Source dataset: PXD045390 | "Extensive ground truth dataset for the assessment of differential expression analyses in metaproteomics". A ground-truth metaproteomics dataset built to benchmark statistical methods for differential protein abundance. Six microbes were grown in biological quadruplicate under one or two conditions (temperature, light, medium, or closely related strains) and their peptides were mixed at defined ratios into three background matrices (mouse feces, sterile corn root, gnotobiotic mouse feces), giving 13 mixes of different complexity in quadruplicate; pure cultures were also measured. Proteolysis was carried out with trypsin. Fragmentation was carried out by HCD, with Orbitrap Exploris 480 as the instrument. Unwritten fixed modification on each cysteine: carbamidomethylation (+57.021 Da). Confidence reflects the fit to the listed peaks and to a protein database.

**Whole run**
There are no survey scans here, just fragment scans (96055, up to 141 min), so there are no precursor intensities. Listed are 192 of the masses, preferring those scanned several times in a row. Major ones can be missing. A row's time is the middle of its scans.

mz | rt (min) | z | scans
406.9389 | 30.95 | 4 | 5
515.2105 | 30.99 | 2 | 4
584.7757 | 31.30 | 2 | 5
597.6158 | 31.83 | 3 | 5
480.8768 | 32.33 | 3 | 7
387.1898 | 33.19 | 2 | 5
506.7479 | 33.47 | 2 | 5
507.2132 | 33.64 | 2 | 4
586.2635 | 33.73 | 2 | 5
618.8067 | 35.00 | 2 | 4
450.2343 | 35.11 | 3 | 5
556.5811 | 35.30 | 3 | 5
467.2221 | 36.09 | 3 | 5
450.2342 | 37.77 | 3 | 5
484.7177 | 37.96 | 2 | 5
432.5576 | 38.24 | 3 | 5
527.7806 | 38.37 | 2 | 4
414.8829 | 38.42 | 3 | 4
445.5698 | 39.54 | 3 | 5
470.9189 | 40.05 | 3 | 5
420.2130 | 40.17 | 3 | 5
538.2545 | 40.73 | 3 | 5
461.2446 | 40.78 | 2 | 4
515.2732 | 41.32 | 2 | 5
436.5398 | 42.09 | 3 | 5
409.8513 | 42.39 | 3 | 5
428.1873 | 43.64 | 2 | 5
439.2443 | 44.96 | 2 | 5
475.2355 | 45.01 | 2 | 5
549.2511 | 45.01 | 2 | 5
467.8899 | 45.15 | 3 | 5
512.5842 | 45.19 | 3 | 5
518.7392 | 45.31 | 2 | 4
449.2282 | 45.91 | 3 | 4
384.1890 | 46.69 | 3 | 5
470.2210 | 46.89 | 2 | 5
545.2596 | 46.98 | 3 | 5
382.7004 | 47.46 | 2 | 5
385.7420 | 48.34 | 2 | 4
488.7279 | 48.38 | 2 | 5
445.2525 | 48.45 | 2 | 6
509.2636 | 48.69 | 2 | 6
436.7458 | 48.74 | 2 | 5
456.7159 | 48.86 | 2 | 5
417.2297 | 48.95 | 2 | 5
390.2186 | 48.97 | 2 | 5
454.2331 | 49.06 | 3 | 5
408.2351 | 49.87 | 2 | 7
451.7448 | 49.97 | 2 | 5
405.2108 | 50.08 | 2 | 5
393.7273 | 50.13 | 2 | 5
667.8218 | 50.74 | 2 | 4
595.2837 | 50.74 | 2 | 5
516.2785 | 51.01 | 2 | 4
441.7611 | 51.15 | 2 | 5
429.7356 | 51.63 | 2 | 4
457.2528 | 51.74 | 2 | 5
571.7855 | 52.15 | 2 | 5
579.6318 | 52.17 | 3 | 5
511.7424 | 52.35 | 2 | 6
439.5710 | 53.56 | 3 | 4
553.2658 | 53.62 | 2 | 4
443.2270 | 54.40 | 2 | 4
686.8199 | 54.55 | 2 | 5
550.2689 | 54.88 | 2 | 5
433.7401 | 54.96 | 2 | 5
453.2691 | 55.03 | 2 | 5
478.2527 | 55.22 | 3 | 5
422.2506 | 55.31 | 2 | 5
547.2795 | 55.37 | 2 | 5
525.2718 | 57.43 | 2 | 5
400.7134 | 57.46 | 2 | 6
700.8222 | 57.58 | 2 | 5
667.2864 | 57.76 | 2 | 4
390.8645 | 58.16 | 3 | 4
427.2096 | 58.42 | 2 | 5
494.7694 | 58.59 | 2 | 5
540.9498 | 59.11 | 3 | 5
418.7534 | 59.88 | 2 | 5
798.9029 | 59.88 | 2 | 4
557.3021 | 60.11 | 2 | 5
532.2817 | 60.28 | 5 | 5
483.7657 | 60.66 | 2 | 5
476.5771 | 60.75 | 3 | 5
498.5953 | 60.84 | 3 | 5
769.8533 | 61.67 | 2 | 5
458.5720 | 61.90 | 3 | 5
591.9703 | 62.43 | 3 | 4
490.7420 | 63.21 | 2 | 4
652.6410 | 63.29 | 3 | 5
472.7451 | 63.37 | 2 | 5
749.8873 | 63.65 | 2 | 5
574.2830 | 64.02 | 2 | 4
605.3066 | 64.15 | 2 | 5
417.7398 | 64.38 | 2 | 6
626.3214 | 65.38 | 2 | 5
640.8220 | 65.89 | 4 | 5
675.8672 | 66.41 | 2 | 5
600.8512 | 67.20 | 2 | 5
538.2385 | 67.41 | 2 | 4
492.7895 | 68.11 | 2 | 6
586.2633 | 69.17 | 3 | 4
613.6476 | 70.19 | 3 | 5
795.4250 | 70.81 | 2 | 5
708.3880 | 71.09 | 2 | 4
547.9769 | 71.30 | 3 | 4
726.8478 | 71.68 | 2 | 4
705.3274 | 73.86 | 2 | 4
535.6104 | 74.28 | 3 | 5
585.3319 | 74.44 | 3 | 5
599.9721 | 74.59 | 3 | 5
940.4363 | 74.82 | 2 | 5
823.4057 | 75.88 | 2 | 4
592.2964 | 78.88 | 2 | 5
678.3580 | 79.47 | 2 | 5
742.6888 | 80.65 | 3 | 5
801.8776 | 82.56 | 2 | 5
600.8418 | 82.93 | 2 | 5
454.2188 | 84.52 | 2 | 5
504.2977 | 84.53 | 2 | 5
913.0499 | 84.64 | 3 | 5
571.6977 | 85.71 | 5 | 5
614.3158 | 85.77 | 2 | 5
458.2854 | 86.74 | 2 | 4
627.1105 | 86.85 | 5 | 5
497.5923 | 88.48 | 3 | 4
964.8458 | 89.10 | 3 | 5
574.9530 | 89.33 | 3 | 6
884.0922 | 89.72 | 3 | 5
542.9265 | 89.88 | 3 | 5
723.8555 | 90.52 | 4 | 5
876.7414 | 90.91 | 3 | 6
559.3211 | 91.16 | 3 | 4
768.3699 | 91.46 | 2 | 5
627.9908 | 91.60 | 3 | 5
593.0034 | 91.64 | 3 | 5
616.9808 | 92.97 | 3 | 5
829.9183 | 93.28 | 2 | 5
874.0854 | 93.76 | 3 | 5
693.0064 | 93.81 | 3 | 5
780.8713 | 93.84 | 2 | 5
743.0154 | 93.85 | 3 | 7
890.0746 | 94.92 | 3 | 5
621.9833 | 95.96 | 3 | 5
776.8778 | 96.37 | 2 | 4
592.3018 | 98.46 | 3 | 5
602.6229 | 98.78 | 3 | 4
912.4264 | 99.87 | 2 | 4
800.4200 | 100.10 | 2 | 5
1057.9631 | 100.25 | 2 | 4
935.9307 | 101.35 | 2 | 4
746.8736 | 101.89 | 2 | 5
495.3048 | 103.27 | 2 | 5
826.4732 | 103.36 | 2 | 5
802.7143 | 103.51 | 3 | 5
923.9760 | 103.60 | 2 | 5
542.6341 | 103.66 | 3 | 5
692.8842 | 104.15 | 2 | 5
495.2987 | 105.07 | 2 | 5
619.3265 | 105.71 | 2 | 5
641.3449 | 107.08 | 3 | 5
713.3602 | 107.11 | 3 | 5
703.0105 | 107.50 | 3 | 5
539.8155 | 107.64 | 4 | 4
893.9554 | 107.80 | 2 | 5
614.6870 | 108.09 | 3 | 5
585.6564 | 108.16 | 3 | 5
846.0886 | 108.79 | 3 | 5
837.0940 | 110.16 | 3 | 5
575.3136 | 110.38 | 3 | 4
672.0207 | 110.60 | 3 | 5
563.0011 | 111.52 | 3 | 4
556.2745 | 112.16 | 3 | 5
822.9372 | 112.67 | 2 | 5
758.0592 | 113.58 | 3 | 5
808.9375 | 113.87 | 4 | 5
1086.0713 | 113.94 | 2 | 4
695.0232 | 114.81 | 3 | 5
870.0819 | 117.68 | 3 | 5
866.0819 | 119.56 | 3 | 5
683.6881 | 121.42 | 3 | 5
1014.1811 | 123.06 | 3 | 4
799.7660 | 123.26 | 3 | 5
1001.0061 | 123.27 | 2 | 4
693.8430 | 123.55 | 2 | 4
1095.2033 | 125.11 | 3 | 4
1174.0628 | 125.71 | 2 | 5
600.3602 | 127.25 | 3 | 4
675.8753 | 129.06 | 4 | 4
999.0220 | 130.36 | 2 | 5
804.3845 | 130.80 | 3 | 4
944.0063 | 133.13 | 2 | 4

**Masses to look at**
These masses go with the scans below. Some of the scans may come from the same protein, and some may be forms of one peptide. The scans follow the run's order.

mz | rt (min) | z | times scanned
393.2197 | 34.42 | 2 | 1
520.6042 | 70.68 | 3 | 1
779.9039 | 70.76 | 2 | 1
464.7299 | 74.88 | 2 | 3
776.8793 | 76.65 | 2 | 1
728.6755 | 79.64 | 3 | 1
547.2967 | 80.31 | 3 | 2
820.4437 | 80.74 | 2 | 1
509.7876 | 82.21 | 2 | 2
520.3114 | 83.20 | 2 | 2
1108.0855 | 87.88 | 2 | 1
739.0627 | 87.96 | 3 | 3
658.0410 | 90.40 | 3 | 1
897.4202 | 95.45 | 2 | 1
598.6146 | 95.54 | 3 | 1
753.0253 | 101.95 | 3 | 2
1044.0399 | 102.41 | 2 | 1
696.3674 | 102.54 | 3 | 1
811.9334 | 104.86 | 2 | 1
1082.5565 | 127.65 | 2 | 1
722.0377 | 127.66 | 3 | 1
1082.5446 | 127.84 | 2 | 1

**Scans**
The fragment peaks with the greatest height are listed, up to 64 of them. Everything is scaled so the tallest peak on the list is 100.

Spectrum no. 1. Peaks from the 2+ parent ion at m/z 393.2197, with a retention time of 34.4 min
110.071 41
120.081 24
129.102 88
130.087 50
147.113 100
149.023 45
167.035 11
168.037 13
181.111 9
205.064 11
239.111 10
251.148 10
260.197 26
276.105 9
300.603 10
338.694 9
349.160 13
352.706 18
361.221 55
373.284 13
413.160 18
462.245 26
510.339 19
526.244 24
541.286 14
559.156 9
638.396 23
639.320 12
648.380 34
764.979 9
Likeliest peptide: M(ox)GAHLIK
Chance of being right: 99%
From: 1,4-alpha-glucan branching enzyme GlgB 1 (glgB1, Q1MBS9, Rhizobium johnstonii)
What each peak is: y1 (147.11), y1-H2O (129.10), precursor-CH4SO++ (361.22), y1-NH3 (130.09), imm(H) (110.07), b5-CH4SO (462.25), y2 (260.20), b5 (526.24), y6 (638.40), y4 (510.34), b4 (413.16), b4-CH4SO (349.16), y3 (373.28), b2 (205.06), HL internal (251.15)

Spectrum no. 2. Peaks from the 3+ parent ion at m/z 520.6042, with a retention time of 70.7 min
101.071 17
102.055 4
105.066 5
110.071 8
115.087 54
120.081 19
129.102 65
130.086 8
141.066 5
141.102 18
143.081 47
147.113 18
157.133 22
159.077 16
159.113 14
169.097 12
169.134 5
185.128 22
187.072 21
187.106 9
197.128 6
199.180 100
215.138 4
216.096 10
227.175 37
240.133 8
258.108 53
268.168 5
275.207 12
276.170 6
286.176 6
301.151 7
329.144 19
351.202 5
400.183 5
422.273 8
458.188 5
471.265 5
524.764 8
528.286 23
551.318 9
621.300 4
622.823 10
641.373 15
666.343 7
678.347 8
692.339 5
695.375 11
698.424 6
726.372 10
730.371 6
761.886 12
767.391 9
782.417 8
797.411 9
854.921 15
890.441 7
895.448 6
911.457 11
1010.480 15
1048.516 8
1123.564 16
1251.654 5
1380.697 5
Likeliest peptide: VSQPVHEGGLGFGFK isolated at M+1
Chance of being right: 98%
From: 1,4-alpha-glucan branching enzyme GlgB 1 (glgB1, Q1MBS9, Rhizobium johnstonii)
What each peak is: y1-H2O (129.10), imm(F) (120.08), y1 (147.11), imm(Q) (101.07), a2 (159.11), b2-H2O (169.10), y9 (911.46), y12++ (622.82), b2 (187.11), y1-NH3 (130.09), imm(H) (110.07), y8 (782.42), y13-NH3++ (678.35), y10 (1048.52), y10++ (524.76), y14++ (730.37), y2-H2O (276.17), y3 (351.20), imm(E) (102.06)

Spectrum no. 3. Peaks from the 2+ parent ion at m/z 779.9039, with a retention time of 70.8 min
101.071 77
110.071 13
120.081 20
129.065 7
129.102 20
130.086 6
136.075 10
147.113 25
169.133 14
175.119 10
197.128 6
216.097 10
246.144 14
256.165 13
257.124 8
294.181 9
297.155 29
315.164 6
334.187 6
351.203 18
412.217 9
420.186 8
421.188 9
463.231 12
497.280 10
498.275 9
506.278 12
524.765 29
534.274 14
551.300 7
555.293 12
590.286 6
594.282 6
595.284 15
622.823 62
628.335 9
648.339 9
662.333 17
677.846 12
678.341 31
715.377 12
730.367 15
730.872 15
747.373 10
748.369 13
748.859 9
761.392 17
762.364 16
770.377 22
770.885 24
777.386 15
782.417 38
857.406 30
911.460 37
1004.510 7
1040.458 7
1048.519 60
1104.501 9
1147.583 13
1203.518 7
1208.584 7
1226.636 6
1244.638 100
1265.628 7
Likeliest peptide: VSQPVHEGGLGFGFK
Chance of being right: 99%
From: 1,4-alpha-glucan branching enzyme GlgB 1 (glgB1, Q1MBS9, Rhizobium johnstonii)
What each peak is: y12 (1244.64), imm(Q) (101.07), y12++ (622.82), y10 (1048.52), y8 (782.42), y9 (911.46), y13-NH3++ (678.34), b3-H2O (297.16), y10++ (524.77), y1 (147.11), precursor-H2O++ (770.89), y1-H2O (129.10), imm(F) (120.08), y3 (351.20), y14++ M+1 (730.87), y14++ (730.37), b7 (777.39), PV-CO internal (169.13), y11 (1147.58), imm(H) (110.07), y13-H2O++ (677.85), y5 (555.29), PVHE internal (463.23), SQ internal (216.10), y4 (498.28), b6 (648.34), b4 (412.22), y2 (294.18), b13 (1265.63), b10 (1004.51), b12 (1208.58), y1-NH3 (130.09), b3 (315.16), PVH internal (334.19), PV internal (197.13), y12-H2O (1226.64)

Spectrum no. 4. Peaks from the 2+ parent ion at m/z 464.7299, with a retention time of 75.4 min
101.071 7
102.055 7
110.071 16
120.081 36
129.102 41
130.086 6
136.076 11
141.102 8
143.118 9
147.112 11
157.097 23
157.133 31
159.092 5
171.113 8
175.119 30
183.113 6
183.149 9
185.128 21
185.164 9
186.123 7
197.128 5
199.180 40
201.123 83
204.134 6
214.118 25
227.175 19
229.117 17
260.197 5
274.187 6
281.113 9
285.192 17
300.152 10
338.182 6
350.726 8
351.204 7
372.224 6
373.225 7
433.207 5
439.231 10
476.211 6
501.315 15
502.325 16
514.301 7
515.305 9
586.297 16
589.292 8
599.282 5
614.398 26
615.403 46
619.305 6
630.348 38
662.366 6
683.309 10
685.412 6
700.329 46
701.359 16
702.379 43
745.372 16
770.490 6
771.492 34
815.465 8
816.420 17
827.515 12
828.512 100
Likeliest peptide: DLNFTYR
Chance of being right: 98%
From: 1,4-alpha-glucan branching enzyme GlgB 1 (glgB1, Q1MBS9, Rhizobium johnstonii)
What each peak is: a2 (201.12), imm(F) (120.08), y1 (175.12), b2 (229.12), y4 (586.30), imm(Y) (136.08), y3 (439.23), y5-NH3 (683.31), y2 (338.18)
Likely co-fragmented peptide: VGGVLNIVR, charge 2, m/z 463.79; its peaks: b2 (157.10), b3 (214.12), y2 (274.19), y4 (501.32), y5 (614.40), y7 (770.49)

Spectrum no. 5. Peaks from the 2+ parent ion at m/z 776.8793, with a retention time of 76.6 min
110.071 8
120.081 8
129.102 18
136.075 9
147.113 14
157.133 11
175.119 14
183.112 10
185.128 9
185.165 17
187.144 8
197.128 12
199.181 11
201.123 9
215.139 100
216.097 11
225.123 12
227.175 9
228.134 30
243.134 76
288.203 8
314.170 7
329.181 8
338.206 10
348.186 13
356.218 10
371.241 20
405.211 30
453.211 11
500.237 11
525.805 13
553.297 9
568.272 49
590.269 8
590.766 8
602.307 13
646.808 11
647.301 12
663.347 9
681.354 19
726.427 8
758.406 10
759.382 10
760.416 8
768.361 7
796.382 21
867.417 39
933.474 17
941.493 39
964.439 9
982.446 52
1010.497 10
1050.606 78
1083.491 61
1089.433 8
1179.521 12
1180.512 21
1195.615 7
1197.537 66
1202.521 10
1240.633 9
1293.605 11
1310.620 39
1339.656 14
Likeliest peptide: EILNTDADIYGGSGK
Chance of being right: 99%
From: 1,4-alpha-glucan branching enzyme GlgB 1 (glgB1, Q1MBS9, Rhizobium johnstonii)
What each peak is: a2 (215.14), b2 (243.13), y12 (1197.54), y11 (1083.49), y10 (982.45), y6 (568.27), y13 (1310.62), y9 (867.42), y5 (405.21), LN internal (228.13), y8 (796.38), y12-NH3 (1180.51), y7 (681.35), y1-H2O (129.10), y1 (147.11), y4 (348.19), y12-H2O (1179.52), b2-H2O (225.12), y13-NH3++ (647.30), IL-CO internal (199.18), NT internal (216.10), y13-H2O++ (646.81), y13-NH3 (1293.61), b3-H2O (338.21), b3 (356.22), b5-H2O (553.30), y10-H2O (964.44), imm(Y) (136.08), y7-H2O (663.35), IL internal (227.18), y12-H2O++ M+1 (590.77), y12-H2O++ (590.27), LNT internal (329.18), precursor-NH3++ (768.36)

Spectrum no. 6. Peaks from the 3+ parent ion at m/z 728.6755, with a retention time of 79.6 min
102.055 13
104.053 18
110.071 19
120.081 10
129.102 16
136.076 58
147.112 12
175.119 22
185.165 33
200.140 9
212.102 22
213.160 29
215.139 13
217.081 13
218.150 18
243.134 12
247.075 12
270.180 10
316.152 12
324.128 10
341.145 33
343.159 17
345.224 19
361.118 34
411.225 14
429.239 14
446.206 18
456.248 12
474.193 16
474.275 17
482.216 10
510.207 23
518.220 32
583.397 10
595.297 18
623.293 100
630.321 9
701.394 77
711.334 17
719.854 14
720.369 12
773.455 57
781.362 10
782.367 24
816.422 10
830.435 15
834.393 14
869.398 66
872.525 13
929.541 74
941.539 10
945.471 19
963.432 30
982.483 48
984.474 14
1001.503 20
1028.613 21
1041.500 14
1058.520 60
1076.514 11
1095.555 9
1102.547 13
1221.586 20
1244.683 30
Likeliest peptide: HGEWIPNEYGGNENLEAVR
Chance of being right: 99%
From: 1,4-alpha-glucan branching enzyme GlgB 1 (glgB1, Q1MBS9, Rhizobium johnstonii)
What each peak is: b5 (623.29), y6 (701.39), y10 (1058.52), imm(Y) (136.08), PNE internal (341.15), b8 (963.43), b4 (510.21), y1 (175.12), y9 (1001.50), y11 (1221.59), imm(H) (110.07), y3 (345.22), a5 (595.30), y4 (474.28), y7 (830.44), y10-NH3 (1041.50), y9-NH3 (984.47), b7 (834.39), imm(E) (102.06), y4-H2O (456.25), b8++ (482.22), b3 (324.13), y14++ (781.36)
Likely co-fragmented peptide: MDNLLSANYTDAK, charge 2, m/z 728.34; its peaks: y1 (147.11), y2 (218.15), b2 (247.08), b3 (361.12), y6 (711.33), y7 (782.37), y8 (869.40), y9 (982.48)

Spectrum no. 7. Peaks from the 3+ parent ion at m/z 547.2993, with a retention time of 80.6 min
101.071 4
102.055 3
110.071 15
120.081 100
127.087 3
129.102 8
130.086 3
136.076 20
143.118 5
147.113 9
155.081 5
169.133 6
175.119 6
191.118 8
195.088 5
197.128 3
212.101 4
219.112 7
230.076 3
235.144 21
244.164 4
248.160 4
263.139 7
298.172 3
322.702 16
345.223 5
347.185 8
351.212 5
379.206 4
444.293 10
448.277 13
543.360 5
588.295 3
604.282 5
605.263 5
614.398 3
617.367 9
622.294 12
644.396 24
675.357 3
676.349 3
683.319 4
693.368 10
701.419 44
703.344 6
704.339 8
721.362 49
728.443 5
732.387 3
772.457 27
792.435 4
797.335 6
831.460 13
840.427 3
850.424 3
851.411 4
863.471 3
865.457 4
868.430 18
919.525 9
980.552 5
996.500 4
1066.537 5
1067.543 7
Likeliest peptide: QLHADGVFAGPVSLTK
Chance of being right: 99%
From: 1,4-alpha-glucan branching enzyme GlgB 1 (glgB1, Q1MBS9, Rhizobium johnstonii)
What each peak is: imm(F) (120.08), b7 (721.36), y7 (701.42), y8 (772.46), y6 (644.40), b8 (868.43), y6++ (322.70), imm(H) (110.07), y4 (448.28), b6 (622.29), a7 (693.37), y1 (147.11), y9 (919.53), y1-H2O (129.10), FA-CO internal (191.12), b7-NH3 (704.34), FA internal (219.11), PV-CO internal (169.13), GP internal (155.08), b6-H2O (604.28), y7++ (351.21), b6-NH3 (605.26), y2 (248.16), b3 (379.21), a1 (101.07), b8-NH3 (851.41), PV internal (197.13), b8-H2O (850.42), y1-NH3 (130.09), GP-CO internal (127.09), b12-NH3++ (588.30)
Likely co-fragmented peptide: THGEDLSGLNAVVIGR, charge 3, m/z 546.63; its peaks: y1 (175.12), y3 (345.22), y4 (444.29), y5 (543.36), y6 (614.40), y7 (728.44)

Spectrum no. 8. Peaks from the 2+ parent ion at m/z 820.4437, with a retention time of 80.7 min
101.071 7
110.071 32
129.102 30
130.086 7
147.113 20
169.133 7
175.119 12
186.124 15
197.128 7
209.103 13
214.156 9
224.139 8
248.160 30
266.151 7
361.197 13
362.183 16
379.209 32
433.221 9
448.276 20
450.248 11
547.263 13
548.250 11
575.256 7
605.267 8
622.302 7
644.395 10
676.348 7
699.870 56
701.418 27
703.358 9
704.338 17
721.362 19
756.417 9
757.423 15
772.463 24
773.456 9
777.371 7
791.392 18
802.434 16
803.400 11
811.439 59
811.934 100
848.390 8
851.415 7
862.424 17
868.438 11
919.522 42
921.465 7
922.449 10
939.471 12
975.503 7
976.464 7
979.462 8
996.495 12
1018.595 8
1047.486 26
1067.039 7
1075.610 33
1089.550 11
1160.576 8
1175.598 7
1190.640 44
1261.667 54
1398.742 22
Same neutral mass as scan 7, at another charge and at about the same time. Recurring here: that scan's b8, y1, y2, y4, y6, y7, y8 and y9.
Likeliest peptide: QLHADGVFAGPVSLTK
Chance of being right: 99%
From: 1,4-alpha-glucan branching enzyme GlgB 1 (glgB1, Q1MBS9, Rhizobium johnstonii)
What each peak is: precursor-NH3++ (811.93), precursor-H2O++ (811.44), y14++ (699.87), y13 (1261.67), y12 (1190.64), y9 (919.52), y11 (1075.61), b3 (379.21), imm(H) (110.07), y1-H2O (129.10), y2 (248.16), y7 (701.42), y8 (772.46), y14 (1398.74), y1 (147.11), y4 (448.28), b7 (721.36), b7-NH3 (704.34), b3-NH3 (362.18), HA internal (209.10), b5-H2O (547.26), b3-H2O (361.20), b9 (939.47), b10 (996.50), b4 (450.25), b8 (868.44), b5-NH3 (548.25), b9-NH3 (922.45), y6 (644.40), a2 (214.16), y15++ (756.42), b7-H2O (703.36), b4-NH3 (433.22), b2-H2O (224.14), y10 (1018.60), b6-NH3 (605.27), b10-NH3 (979.46), PV-CO internal (169.13), b8-NH3 (851.42), b9-H2O (921.47), y1-NH3 (130.09), PV internal (197.13), a1 (101.07), b6 (622.30), b12-NH3 (1175.60)

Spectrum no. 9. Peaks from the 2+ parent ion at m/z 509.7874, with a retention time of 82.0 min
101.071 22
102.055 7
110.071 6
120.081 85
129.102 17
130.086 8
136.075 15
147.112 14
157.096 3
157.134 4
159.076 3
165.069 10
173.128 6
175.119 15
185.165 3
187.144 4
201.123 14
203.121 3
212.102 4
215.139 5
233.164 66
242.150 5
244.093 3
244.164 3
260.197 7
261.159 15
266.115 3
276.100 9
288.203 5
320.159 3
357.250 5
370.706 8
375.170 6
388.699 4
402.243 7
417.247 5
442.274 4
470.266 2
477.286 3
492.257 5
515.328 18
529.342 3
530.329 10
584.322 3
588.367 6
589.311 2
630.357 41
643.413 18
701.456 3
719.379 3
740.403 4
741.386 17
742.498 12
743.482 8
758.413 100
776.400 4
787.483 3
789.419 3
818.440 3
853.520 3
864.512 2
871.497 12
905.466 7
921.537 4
Likeliest peptide: FLQDLNIR
Chance of being right: 99%
From: 1,4-alpha-glucan branching enzyme GlgB 1 (glgB1, Q1MBS9, Rhizobium johnstonii)
What each peak is: y6 (758.41), imm(F) (120.08), a2 (233.16), y5 (630.36), imm(Q) (101.07), y4 (515.33), y6-NH3 (741.39), b2 (261.16), y1 (175.12), y7 (871.50), y6-H2O++ (370.71), y3 (402.24), LQ internal (242.15), y2 (288.20), y6-H2O (740.40), QD internal (244.09)

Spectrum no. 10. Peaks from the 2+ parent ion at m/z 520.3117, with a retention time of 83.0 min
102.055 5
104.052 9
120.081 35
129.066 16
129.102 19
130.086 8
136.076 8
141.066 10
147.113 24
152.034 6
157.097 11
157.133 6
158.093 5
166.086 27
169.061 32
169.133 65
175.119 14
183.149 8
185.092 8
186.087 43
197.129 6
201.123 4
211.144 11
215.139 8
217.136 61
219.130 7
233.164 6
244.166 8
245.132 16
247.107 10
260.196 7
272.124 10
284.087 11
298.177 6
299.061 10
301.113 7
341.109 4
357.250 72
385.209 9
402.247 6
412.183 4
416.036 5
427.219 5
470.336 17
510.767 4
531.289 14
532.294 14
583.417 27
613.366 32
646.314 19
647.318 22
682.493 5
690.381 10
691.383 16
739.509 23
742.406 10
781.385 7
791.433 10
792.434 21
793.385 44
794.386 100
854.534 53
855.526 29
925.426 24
Likeliest peptide: GQDGVLLPLK
Chance of being right: 99%
From: 1,4-alpha-glucan branching enzyme GlgB 1 (glgB1, Q1MBS9, Rhizobium johnstonii)
What each peak is: y3 (357.25), y8 (854.53), b2 (186.09), b2-NH3 (169.06), y5 (583.42), y1 (147.11), y7 (739.51), y1-H2O (129.10), y4 (470.34), b3-NH3 (284.09), DGV internal (272.12), DGVL internal (385.21), y1-NH3 (130.09), b3 (301.11), y2 (260.20), a2 (158.09), y6 (682.49), b4-NH3 (341.11)
Likely co-fragmented peptide: SPLEPLLDR, charge 2, m/z 520.29; its peaks: y1 (175.12), b2 (185.09), b3 (298.18), b4 (427.22), y5 (613.37), y6 (742.41)

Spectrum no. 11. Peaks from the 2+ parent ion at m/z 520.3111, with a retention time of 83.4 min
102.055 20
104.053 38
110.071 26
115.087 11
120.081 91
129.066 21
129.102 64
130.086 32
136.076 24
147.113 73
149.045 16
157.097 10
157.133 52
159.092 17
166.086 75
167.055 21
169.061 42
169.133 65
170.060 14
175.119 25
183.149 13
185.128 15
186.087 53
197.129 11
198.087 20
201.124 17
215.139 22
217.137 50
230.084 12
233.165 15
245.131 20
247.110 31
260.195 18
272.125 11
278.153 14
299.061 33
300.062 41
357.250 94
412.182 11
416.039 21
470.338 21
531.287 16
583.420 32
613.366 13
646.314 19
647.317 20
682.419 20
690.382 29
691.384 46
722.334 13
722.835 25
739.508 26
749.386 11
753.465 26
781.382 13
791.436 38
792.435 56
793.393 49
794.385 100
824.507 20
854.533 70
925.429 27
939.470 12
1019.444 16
The same precursor as scan 10 and at about the same time. Recurring here: scan 10's b2, y1, y2, y3, y4, y5, y7 and y8.
Likeliest peptide: GQDGVLLPLK
Chance of being right: 99%
From: 1,4-alpha-glucan branching enzyme GlgB 1 (glgB1, Q1MBS9, Rhizobium johnstonii)
What each peak is: y3 (357.25), y1 (147.11), y8 (854.53), y1-H2O (129.10), b2 (186.09), b2-NH3 (169.06), y5 (583.42), y1-NH3 (130.09), y7 (739.51), y4 (470.34), y2 (260.20), DGV internal (272.13)

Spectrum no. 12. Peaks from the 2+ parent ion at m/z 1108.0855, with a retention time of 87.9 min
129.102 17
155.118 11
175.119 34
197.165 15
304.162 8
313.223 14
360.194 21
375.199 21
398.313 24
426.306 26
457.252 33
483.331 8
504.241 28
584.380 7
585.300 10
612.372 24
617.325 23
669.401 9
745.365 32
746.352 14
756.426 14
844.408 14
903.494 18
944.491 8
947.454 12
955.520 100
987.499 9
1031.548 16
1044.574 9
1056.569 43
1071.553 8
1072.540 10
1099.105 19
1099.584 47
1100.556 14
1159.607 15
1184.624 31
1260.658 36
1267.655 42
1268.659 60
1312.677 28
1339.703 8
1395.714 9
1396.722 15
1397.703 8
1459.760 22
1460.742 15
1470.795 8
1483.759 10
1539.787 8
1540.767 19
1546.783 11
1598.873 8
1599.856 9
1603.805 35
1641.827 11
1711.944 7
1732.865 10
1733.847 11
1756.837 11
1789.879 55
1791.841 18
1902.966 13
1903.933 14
Likeliest peptide: KIAIGEGSFQQTPLQIEAER
Chance of being right: 99%
From: Small heat shock protein (hspD, Q1M4B8, Rhizobium johnstonii)
What each peak is: y8 (955.52), y16 (1789.88), precursor-NH3++ (1099.58), y9 (1056.57), b12 (1260.66), y14 (1603.81), y1 (175.12), y10 (1184.62), y4 (504.24), y11 (1312.68), b4 (426.31), b6 (612.37), a4 (398.31), y5 (617.33), y12 (1459.76), y3 (375.20), b9 (903.49), b10 (1031.55), b11 (1159.61), b3 (313.22), b8 (756.43), y17 (1902.97), y13 (1546.78), y15 (1732.87), b7 (669.40), y18++ (987.50), b14 (1470.80), y2 (304.16), b5 (483.33), b13-H2O (1339.70), b15 (1598.87), b16 (1711.94), a6 (584.38)

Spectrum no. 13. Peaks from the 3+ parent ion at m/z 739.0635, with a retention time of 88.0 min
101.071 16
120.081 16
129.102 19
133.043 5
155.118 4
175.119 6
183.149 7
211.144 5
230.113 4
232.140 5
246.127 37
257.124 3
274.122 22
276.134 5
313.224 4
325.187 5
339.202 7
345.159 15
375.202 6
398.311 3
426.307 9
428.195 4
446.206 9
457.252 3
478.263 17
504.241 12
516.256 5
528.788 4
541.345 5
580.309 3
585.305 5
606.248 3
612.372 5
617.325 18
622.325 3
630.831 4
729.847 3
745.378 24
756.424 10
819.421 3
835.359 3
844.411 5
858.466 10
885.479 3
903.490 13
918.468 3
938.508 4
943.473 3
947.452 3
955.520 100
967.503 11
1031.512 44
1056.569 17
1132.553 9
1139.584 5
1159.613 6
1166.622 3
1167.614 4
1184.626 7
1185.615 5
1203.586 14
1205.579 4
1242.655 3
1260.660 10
Same neutral mass as scan 12, at another charge and at about the same time. Recurring here: scan 12's b12, y1, y3, y4, y5, y8, y9 and y10.
Likeliest peptide: KIAIGEGSFQQTPLQIEAER
Chance of being right: 99%
From: Small heat shock protein (hspD, Q1M4B8, Rhizobium johnstonii)
What each peak is: y8 (955.52), y6 (745.38), y5 (617.33), y9 (1056.57), y8++ (478.26), imm(F) (120.08), imm(Q) (101.07), b9 (903.49), y4 (504.24), y7 (858.47), b12 (1260.66), b8 (756.42), b4 (426.31), y10 (1184.63), PL-CO internal (183.15), PLQ internal (339.20), y3 (375.20), b11 (1159.61), y1 (175.12), b6 (612.37), PL internal (211.14), FQ internal (276.13), b3 (313.22), b12++ (630.83), y9++ (528.79), QT internal (230.11), b9-H2O (885.48), b12-NH3++ (622.33), a4 (398.31), b12-H2O (1242.66), y17-NH3++ (943.47), y10-H2O (1166.62), b11++ (580.31), QQ internal (257.12)
Likely co-fragmented peptide: CIATPDMM(ox)PLVGR, charge 2, m/z 738.85; its peaks: y2 (232.14), b2 (274.12), b3 (345.16), b4 (446.21), y5 (541.35), y7 (819.42), y10 (1132.55), y11 (1203.59)

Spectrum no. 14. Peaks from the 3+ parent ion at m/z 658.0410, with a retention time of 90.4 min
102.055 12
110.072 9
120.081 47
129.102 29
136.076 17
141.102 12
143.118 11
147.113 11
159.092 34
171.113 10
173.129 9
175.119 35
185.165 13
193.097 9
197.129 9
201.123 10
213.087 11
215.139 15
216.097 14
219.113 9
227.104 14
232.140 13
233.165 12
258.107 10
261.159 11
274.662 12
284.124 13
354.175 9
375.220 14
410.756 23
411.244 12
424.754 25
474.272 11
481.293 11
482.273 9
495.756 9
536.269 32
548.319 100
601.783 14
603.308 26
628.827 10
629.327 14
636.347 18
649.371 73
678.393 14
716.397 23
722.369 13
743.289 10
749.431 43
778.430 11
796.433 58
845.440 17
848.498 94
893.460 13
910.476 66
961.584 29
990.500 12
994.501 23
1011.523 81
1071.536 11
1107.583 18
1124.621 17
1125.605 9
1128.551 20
Likeliest peptide: APGQKPVAVITNFTPIYR
Chance of being right: 99%
From: 1,4-alpha-glucan branching enzyme GlgB 1 (glgB1, Q1MBS9, Rhizobium johnstonii)
What each peak is: y4 (548.32), b9 (848.50), y8 (1011.52), y5 (649.37), y7 (910.48), y6 (796.43), imm(F) (120.08), b8 (749.43), y1 (175.12), b10 (961.58), b9++ (424.75), y8-NH3 (994.50), y9-NH3 (1107.58), imm(Y) (136.08), y9 (1124.62), IT internal (215.14), b8++ (375.22), TN internal (216.10), b7 (678.39), y7-NH3 (893.46), a2 (141.10), y4++ (274.66), y6-H2O (778.43), VA-CO internal (143.12), b10++ (481.29), VA internal (171.11), b5 (482.27), b4 (354.18), PV internal (197.13)
Likely co-fragmented peptide: WGPEEIELADR, charge 2, m/z 657.82; its peaks: y5 (603.31), y6 (716.40), y7 (845.44), y9 (1071.54), y10 (1128.55)

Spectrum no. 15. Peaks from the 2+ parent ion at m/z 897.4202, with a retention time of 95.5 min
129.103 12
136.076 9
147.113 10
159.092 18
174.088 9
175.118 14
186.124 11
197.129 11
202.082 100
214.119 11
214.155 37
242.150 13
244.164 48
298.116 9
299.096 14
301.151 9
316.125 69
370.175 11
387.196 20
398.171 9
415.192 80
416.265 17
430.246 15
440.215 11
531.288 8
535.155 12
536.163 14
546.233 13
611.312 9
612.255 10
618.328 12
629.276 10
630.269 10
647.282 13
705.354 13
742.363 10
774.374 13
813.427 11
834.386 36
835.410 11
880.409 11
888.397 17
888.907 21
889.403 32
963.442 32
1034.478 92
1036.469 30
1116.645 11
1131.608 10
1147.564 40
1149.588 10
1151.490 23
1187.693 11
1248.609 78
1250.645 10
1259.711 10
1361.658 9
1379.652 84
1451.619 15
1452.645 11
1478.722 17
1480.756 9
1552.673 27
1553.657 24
Likeliest peptide: NSNVMTIAEESTSWPK
Chance of being right: 99%
From: 1,4-alpha-glucan branching enzyme GlgB 1 (glgB1, Q1MBS9, Rhizobium johnstonii)
What each peak is: b2 (202.08), y9 (1034.48), y12 (1379.65), b4 (415.19), y11 (1248.61), b3 (316.13), y2 (244.16), y10 (1147.56), y8 (963.44), precursor-NH3++ M+1 (889.40), precursor-NH3++ (888.91), a4 (387.20), imm(W) (159.09), y13 (1478.72), y3 (430.25), b3-NH3 (299.10), b6 (647.28), y6 (705.35), b5 (546.23), y5 (618.33), y1-H2O (129.10), NV-CO internal (186.12), NV internal (214.12), y1 (147.11), b6-H2O (629.28), b7-H2O (742.36), SNV internal (301.15), b4-NH3 (398.17), b3-H2O (298.12), a2 (174.09)

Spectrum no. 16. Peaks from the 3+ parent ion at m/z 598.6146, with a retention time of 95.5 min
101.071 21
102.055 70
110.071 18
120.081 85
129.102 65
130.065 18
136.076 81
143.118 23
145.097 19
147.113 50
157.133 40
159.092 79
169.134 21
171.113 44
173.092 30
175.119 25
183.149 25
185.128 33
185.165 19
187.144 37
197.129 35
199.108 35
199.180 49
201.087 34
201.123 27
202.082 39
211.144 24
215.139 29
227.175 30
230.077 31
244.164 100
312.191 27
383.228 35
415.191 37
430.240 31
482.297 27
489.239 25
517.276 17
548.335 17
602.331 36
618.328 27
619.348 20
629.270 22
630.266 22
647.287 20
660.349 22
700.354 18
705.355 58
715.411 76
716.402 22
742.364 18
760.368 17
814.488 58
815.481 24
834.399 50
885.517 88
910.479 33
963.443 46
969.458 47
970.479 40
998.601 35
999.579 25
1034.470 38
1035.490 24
Same neutral mass as scan 15, in a different charge state and at about the same time. Recurring here: that scan's b6, y1, y2, y3, y5, y6, y8 and y9.
Likeliest peptide: NSNVMTIAEESTSWPK
Chance of being right: 99%
From: 1,4-alpha-glucan branching enzyme GlgB 1 (glgB1, Q1MBS9, Rhizobium johnstonii)
What each peak is: y2 (244.16), imm(W) (159.09), imm(E) (102.06), y1-H2O (129.10), y6 (705.36), y7 (834.40), y1 (147.11), y8 (963.44), b2 (202.08), y9 (1034.47), b4 (415.19), y3 (430.24), y5 (618.33), b6-NH3 (630.27), b6-H2O (629.27), b6 (647.29), b7-H2O (742.36), y4 (517.28), b7 (760.37)
Likely co-fragmented peptide: TPIAVLLNEAR, charge 2, m/z 598.85; its peaks: y1 (175.12), b2 (199.11), b3 (312.19), b4 (383.23), b5 (482.30), y4 (489.24), y6 (715.41), y8 (885.52), y9 (998.60)

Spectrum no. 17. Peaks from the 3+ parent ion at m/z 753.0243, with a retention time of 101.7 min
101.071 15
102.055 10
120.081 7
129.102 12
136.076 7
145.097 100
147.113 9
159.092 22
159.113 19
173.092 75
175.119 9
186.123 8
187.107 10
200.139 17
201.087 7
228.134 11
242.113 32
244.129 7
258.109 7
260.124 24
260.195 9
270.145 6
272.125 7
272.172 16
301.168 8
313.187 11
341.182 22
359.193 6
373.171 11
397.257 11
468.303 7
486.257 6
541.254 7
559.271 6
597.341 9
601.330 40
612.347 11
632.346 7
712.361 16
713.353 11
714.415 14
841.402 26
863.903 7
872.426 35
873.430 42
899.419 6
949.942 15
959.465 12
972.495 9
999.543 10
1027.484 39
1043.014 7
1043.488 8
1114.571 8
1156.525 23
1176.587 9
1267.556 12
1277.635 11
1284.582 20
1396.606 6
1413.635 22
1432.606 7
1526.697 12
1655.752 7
Likeliest peptide: TASVTAAELEQEWEDEAHLK
Chance of being right: 99%
From: 1,4-alpha-glucan branching enzyme GlgB 1 (glgB1, Q1MBS9, Rhizobium johnstonii)
What each peak is: a2 (145.10), b2 (173.09), y8 (1027.48), b3-H2O (242.11), y7 (841.40), b3 (260.12), y9 (1156.53), b4-H2O (341.18), imm(W) (159.09), y11 (1413.64), y10 (1284.58), SV-CO internal (159.11), y6 (712.36), y16++ (949.94), imm(Q) (101.07), y10-NH3 (1267.56), y12 (1526.70), y1-H2O (129.10), y3 (397.26), TAAE internal (373.17), b8-H2O (713.35), imm(E) (102.06), SV internal (187.11), y2 (260.20), y5 (597.34), y1 (147.11), y13 (1655.75), EQ internal (258.11), TAA internal (244.13), AE internal (201.09), y14++ (863.90), AAE internal (272.13), y15++ (899.42), b4 (359.19), y11-NH3 (1396.61)

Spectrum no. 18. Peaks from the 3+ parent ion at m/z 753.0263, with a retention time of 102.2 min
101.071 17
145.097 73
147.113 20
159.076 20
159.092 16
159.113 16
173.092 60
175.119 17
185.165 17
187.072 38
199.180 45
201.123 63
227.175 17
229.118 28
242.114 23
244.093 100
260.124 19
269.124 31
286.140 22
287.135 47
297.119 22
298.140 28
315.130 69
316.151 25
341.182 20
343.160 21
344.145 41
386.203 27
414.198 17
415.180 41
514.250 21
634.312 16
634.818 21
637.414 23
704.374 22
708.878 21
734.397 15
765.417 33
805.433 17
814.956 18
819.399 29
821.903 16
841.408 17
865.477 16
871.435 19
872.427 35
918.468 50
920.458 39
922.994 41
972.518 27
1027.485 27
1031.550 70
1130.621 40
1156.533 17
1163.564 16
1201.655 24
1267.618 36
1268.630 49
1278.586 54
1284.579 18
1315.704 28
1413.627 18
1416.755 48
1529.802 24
The same precursor as scan 17 and at about the same time. Recurring here: scan 17's b2, b3, y1, y7, y8, y9, y10 and y11.
Likeliest peptide: TASVTAAELEQEWEDEAHLK
Chance of being right: 90%
From: 1,4-alpha-glucan branching enzyme GlgB 1 (glgB1, Q1MBS9, Rhizobium johnstonii)
What each peak is: a2 (145.10), b2 (173.09), y8 (1027.49), b3-H2O (242.11), y8++ (514.25), y1 (147.11), b4-H2O (341.18), b3 (260.12), y11 (1413.63), y10 (1284.58), y9 (1156.53), y7 (841.41), imm(Q) (101.07), imm(W) (159.09)
Likely co-fragmented peptide: ADGAVDTVITNAVIVDHSGIYK, charge 3, m/z 753.39; its peaks: b2 (187.07), b3 (244.09), b4 (315.13), b5 (414.20), y6 (704.37), y7 (819.40), y8 (918.47), y9 (1031.55), y10 (1130.62), y11 (1201.66), y12 (1315.70), y13 (1416.76)

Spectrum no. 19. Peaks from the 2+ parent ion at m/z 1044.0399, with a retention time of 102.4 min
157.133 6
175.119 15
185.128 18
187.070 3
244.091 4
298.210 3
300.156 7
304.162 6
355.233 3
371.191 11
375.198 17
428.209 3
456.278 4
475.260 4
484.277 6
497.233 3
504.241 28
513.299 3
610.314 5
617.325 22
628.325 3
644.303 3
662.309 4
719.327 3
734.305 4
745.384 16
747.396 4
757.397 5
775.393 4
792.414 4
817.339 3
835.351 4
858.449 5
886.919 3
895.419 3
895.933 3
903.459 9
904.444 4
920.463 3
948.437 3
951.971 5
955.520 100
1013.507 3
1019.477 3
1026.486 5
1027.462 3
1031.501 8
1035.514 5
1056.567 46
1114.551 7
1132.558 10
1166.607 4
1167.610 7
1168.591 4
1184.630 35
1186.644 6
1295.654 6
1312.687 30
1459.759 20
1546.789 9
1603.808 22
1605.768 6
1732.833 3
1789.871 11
Against scan 12, this peptide measures about 128.09 Da lighter. Recurring here: that scan's y9, y10, y11, y12, y13, y14, y15 and y16. Moved by the same mass: scan 12's b3 to 185.13 (b2 here), b4 to 298.21 (b3 here), b5 to 355.23 (b4 here), b6 to 484.28 (b5 here), b8 to 628.33 (b7 here).
Likeliest peptide: IAIGEGSFQQTPLQIEAER
Chance of being right: 99%
From: Small heat shock protein (hspD, Q1M4B8, Rhizobium johnstonii)
What each peak is: y8 (955.52), y9 (1056.57), y10 (1184.63), y11 (1312.69), y4 (504.24), y14 (1603.81), y5 (617.33), y12 (1459.76), b2 (185.13), y3 (375.20), y6 (745.38), y1 (175.12), QIE internal (371.19), y16 (1789.87), b11 (1132.56), y13 (1546.79), b9 (903.46), b11-H2O (1114.55), y10-NH3 (1167.61), IGE internal (300.16), y2 (304.16), y11-NH3 (1295.65), a2 (157.13), b5 (484.28), y17++ (951.97), b7-H2O (610.31), b8 (775.39), a5 (456.28), GEG internal (244.09), y10-H2O (1166.61), b7 (628.33), y15 (1732.83), b10-H2O (1013.51), GE internal (187.07), b4 (355.23), b3 (298.21), y16-NH3++ (886.92)

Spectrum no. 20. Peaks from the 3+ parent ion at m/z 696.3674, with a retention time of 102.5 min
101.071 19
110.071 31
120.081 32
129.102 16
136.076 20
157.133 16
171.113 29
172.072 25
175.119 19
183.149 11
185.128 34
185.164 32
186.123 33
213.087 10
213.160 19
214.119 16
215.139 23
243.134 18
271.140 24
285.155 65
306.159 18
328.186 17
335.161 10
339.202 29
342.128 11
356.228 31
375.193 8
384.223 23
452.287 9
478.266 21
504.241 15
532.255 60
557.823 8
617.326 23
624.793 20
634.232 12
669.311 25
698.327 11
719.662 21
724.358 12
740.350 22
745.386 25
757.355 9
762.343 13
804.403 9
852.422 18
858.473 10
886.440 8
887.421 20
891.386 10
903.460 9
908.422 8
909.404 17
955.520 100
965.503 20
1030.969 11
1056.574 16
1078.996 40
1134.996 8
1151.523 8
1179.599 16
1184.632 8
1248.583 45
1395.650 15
Same neutral mass as scan 19, at another charge and at about the same time. The peaks in common include that scan's y1, y3, y4, y5, y6, y8, y9 and y10.
Likeliest peptide: IAIGEGSFQQTPLQIEAER
Chance of being right: 99%
From: Small heat shock protein (hspD, Q1M4B8, Rhizobium johnstonii)
What each peak is: y8 (955.52), b2 (185.13), imm(F) (120.08), PLQ internal (339.20), y6 (745.39), y5 (617.33), y8++ (478.27), imm(Q) (101.07), y1 (175.12), y9 (1056.57), a2 (157.13), y4 (504.24), y7 (858.47), PLQI internal (452.29), b9 (903.46), y10 (1184.63), b9-NH3 (886.44), y3 (375.19)
Likely co-fragmented peptide: IGNVIEPDEYEKFPTYFAHPEMR, charge 4, m/z 696.33; its peaks: b2 (171.11), b3 (285.16), y2 (306.16), b4 (384.22), y4 (532.26), y5 (669.31), y6 (740.35), y7 (887.42), y10 (1248.58), y11 (1395.65)

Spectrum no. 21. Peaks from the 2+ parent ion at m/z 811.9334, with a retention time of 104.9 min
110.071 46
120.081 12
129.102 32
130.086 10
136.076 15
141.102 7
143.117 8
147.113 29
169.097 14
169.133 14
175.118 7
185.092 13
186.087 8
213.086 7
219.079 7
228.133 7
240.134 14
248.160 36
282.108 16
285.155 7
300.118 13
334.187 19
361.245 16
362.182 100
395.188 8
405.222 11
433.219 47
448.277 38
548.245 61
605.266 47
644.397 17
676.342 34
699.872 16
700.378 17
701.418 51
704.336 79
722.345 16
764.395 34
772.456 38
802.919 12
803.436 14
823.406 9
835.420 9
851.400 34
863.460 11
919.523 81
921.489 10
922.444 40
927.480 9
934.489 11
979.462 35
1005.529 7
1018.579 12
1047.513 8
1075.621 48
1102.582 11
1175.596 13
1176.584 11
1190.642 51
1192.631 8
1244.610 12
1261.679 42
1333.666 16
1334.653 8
Against scan 8, the neutral mass is about 17.02 Da lighter. Shared peaks include scan 8's y6, y7, y8, y9, y11, y12, y13 and y14++. Moved by the same mass: scan 8's b3 to 362.18, b4 to 433.22, b7 to 704.34, b8 to 851.40, b9 to 922.44.
Likeliest peptide: (pyro)-QLHADGVFAGPVSLTK
Chance of being right: 99%
From: 1,4-alpha-glucan branching enzyme GlgB 1 (glgB1, Q1MBS9, Rhizobium johnstonii)
What each peak is: b3 (362.18), y9 (919.52), b7 (704.34), b5 (548.25), y7 (701.42), y12 (1190.64), y11 (1075.62), b6 (605.27), b4 (433.22), imm(H) (110.07), y13 (1261.68), b9 (922.44), y8 (772.46), y4 (448.28), y2 (248.16), b10 (979.46), b8 (851.40), a7 (676.34), y1-H2O (129.10), y1 (147.11), a3 (334.19), y6 (644.40), y14++ M+1 (700.38), y14++ (699.87), y3 (361.25), b13-H2O (1244.61), precursor-H2O++ (802.92), imm(F) (120.08), a4 (405.22), y1-NH3 (130.09), a8 (823.41)

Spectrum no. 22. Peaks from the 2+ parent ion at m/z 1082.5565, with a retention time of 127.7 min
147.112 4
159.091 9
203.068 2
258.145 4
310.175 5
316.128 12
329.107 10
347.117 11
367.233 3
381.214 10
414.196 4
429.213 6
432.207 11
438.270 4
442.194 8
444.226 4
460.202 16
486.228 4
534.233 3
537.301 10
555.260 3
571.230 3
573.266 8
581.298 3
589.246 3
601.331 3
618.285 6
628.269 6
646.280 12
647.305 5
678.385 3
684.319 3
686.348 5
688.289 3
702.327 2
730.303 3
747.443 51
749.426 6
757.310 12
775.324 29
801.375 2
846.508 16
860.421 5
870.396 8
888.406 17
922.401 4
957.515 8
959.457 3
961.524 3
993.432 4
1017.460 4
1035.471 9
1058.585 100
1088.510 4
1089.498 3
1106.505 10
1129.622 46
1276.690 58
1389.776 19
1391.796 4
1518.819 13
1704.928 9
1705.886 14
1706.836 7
Likeliest peptide: SDSGIWEIFAPDVPIGVAYK
Chance of being right: 99%
From: 1,4-alpha-glucan branching enzyme GlgB 1 (glgB1, Q1MBS9, Rhizobium johnstonii)
What each peak is: y10 (1058.59), y12 (1276.69), y7 (747.44), y11 (1129.62), b7 (775.32), y13 (1389.78), b8 (888.41), b5 (460.20), y8 (846.51), y14 (1518.82), b6 (646.28), b7-H2O (757.31), WE internal (316.13), b4 (347.12), a5 (432.21), b4-H2O (329.11), y5 (537.30), b10 (1106.51), y3 (381.21), b9 (1035.47), imm(W) (159.09), b8-H2O (870.40), b5-H2O (442.19), b6-H2O (628.27), IWE internal (429.21), a6 (618.29), y2 (310.18), b10-H2O (1088.51), y1 (147.11), SGIW internal (444.23), PIGVA internal (438.27), SGI internal (258.15), b9-H2O (1017.46), VPIG internal (367.23), PIGVAY internal (601.33), y9 (961.52), b2 (203.07)

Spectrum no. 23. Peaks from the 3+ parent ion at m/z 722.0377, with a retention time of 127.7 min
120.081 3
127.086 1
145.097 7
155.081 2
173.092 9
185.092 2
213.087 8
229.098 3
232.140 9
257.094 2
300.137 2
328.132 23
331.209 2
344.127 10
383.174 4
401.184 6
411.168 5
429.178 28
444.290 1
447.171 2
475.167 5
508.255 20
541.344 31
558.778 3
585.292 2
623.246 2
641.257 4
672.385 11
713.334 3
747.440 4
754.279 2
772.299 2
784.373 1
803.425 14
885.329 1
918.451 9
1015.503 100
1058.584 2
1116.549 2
Likeliest peptide: SDSGIWEIFAPDVPIGVAYK
Chance of being right: 60%
From: 1,4-alpha-glucan branching enzyme GlgB 1 (glgB1, Q1MBS9, Rhizobium johnstonii), if the peptide is right
What each peak is: y7 (747.44), imm(F) (120.08), y10 (1058.58)

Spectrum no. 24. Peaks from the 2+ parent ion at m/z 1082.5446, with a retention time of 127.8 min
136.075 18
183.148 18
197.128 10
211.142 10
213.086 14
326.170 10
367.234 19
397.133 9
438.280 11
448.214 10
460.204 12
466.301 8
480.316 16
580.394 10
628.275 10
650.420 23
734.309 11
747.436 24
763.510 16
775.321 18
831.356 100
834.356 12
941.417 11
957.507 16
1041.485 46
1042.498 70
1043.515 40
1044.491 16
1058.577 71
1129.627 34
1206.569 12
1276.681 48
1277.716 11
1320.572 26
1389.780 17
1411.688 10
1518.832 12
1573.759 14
Same precursor as scan 22 and at about the same time. Recurring here: scan 22's b5, b7, y7, y10, y11, y12, y13 and y14.
Likeliest peptide: SDSGIWEIFAPDVPIGVAYK
Chance of being right: 90%
From: 1,4-alpha-glucan branching enzyme GlgB 1 (glgB1, Q1MBS9, Rhizobium johnstonii)
What each peak is: y10 (1058.58), y12 (1276.68), y11 (1129.63), y7 (747.44), VPIG internal (367.23), b7 (775.32), imm(Y) (136.08), y13 (1389.78), b5 (460.20), y14 (1518.83), b6-H2O (628.28)

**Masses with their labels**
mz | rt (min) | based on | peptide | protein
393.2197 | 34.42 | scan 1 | M(ox)GAHLIK | glgB1
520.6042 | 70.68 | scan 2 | VSQPVHEGGLGFGFK isolated at M+1 | glgB1
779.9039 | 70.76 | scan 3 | VSQPVHEGGLGFGFK | glgB1
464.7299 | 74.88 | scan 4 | DLNFTYR | glgB1
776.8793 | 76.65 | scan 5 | EILNTDADIYGGSGK | glgB1
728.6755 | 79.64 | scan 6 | HGEWIPNEYGGNENLEAVR | glgB1
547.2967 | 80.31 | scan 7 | QLHADGVFAGPVSLTK | glgB1
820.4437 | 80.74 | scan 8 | QLHADGVFAGPVSLTK | glgB1
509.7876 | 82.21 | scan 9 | FLQDLNIR | glgB1
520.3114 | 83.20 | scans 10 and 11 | GQDGVLLPLK | glgB1
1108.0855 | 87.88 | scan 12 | KIAIGEGSFQQTPLQIEAER | hspD
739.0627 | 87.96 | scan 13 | KIAIGEGSFQQTPLQIEAER | hspD
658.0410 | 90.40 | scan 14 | APGQKPVAVITNFTPIYR | glgB1
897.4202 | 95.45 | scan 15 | NSNVMTIAEESTSWPK | glgB1
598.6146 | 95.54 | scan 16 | NSNVMTIAEESTSWPK | glgB1
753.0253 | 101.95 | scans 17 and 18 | TASVTAAELEQEWEDEAHLK | glgB1
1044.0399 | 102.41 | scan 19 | IAIGEGSFQQTPLQIEAER | hspD
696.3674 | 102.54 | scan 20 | IAIGEGSFQQTPLQIEAER | hspD
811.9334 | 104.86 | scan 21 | (pyro)-QLHADGVFAGPVSLTK | glgB1
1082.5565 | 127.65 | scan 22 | SDSGIWEIFAPDVPIGVAYK | glgB1
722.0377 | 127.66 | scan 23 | SDSGIWEIFAPDVPIGVAYK (uncertain) | glgB1, if the peptide is right
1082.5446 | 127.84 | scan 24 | SDSGIWEIFAPDVPIGVAYK | glgB1

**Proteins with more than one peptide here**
- Scans 1, 2, 3, 4, 5, 6, 7, 8, 9, 10, 11, 14, 15, 16, 17, 18, 21, 22 and 24: 12 peptides of 1,4-alpha-glucan branching enzyme GlgB 1 (glgB1, Q1MBS9, Rhizobium johnstonii). These scans cover residues 72-87, 134-140, 179-198, 203-212, 226-245, 432-458, 463-493, 616-622, 656-673 and 688-702 of its 735 residues. Scan 23 may belong here too.
- Scans 12, 13, 19 and 20: 2 peptides of Small heat shock protein (hspD, Q1M4B8, Rhizobium johnstonii). These scans cover residues 136-155 of its 158 residues.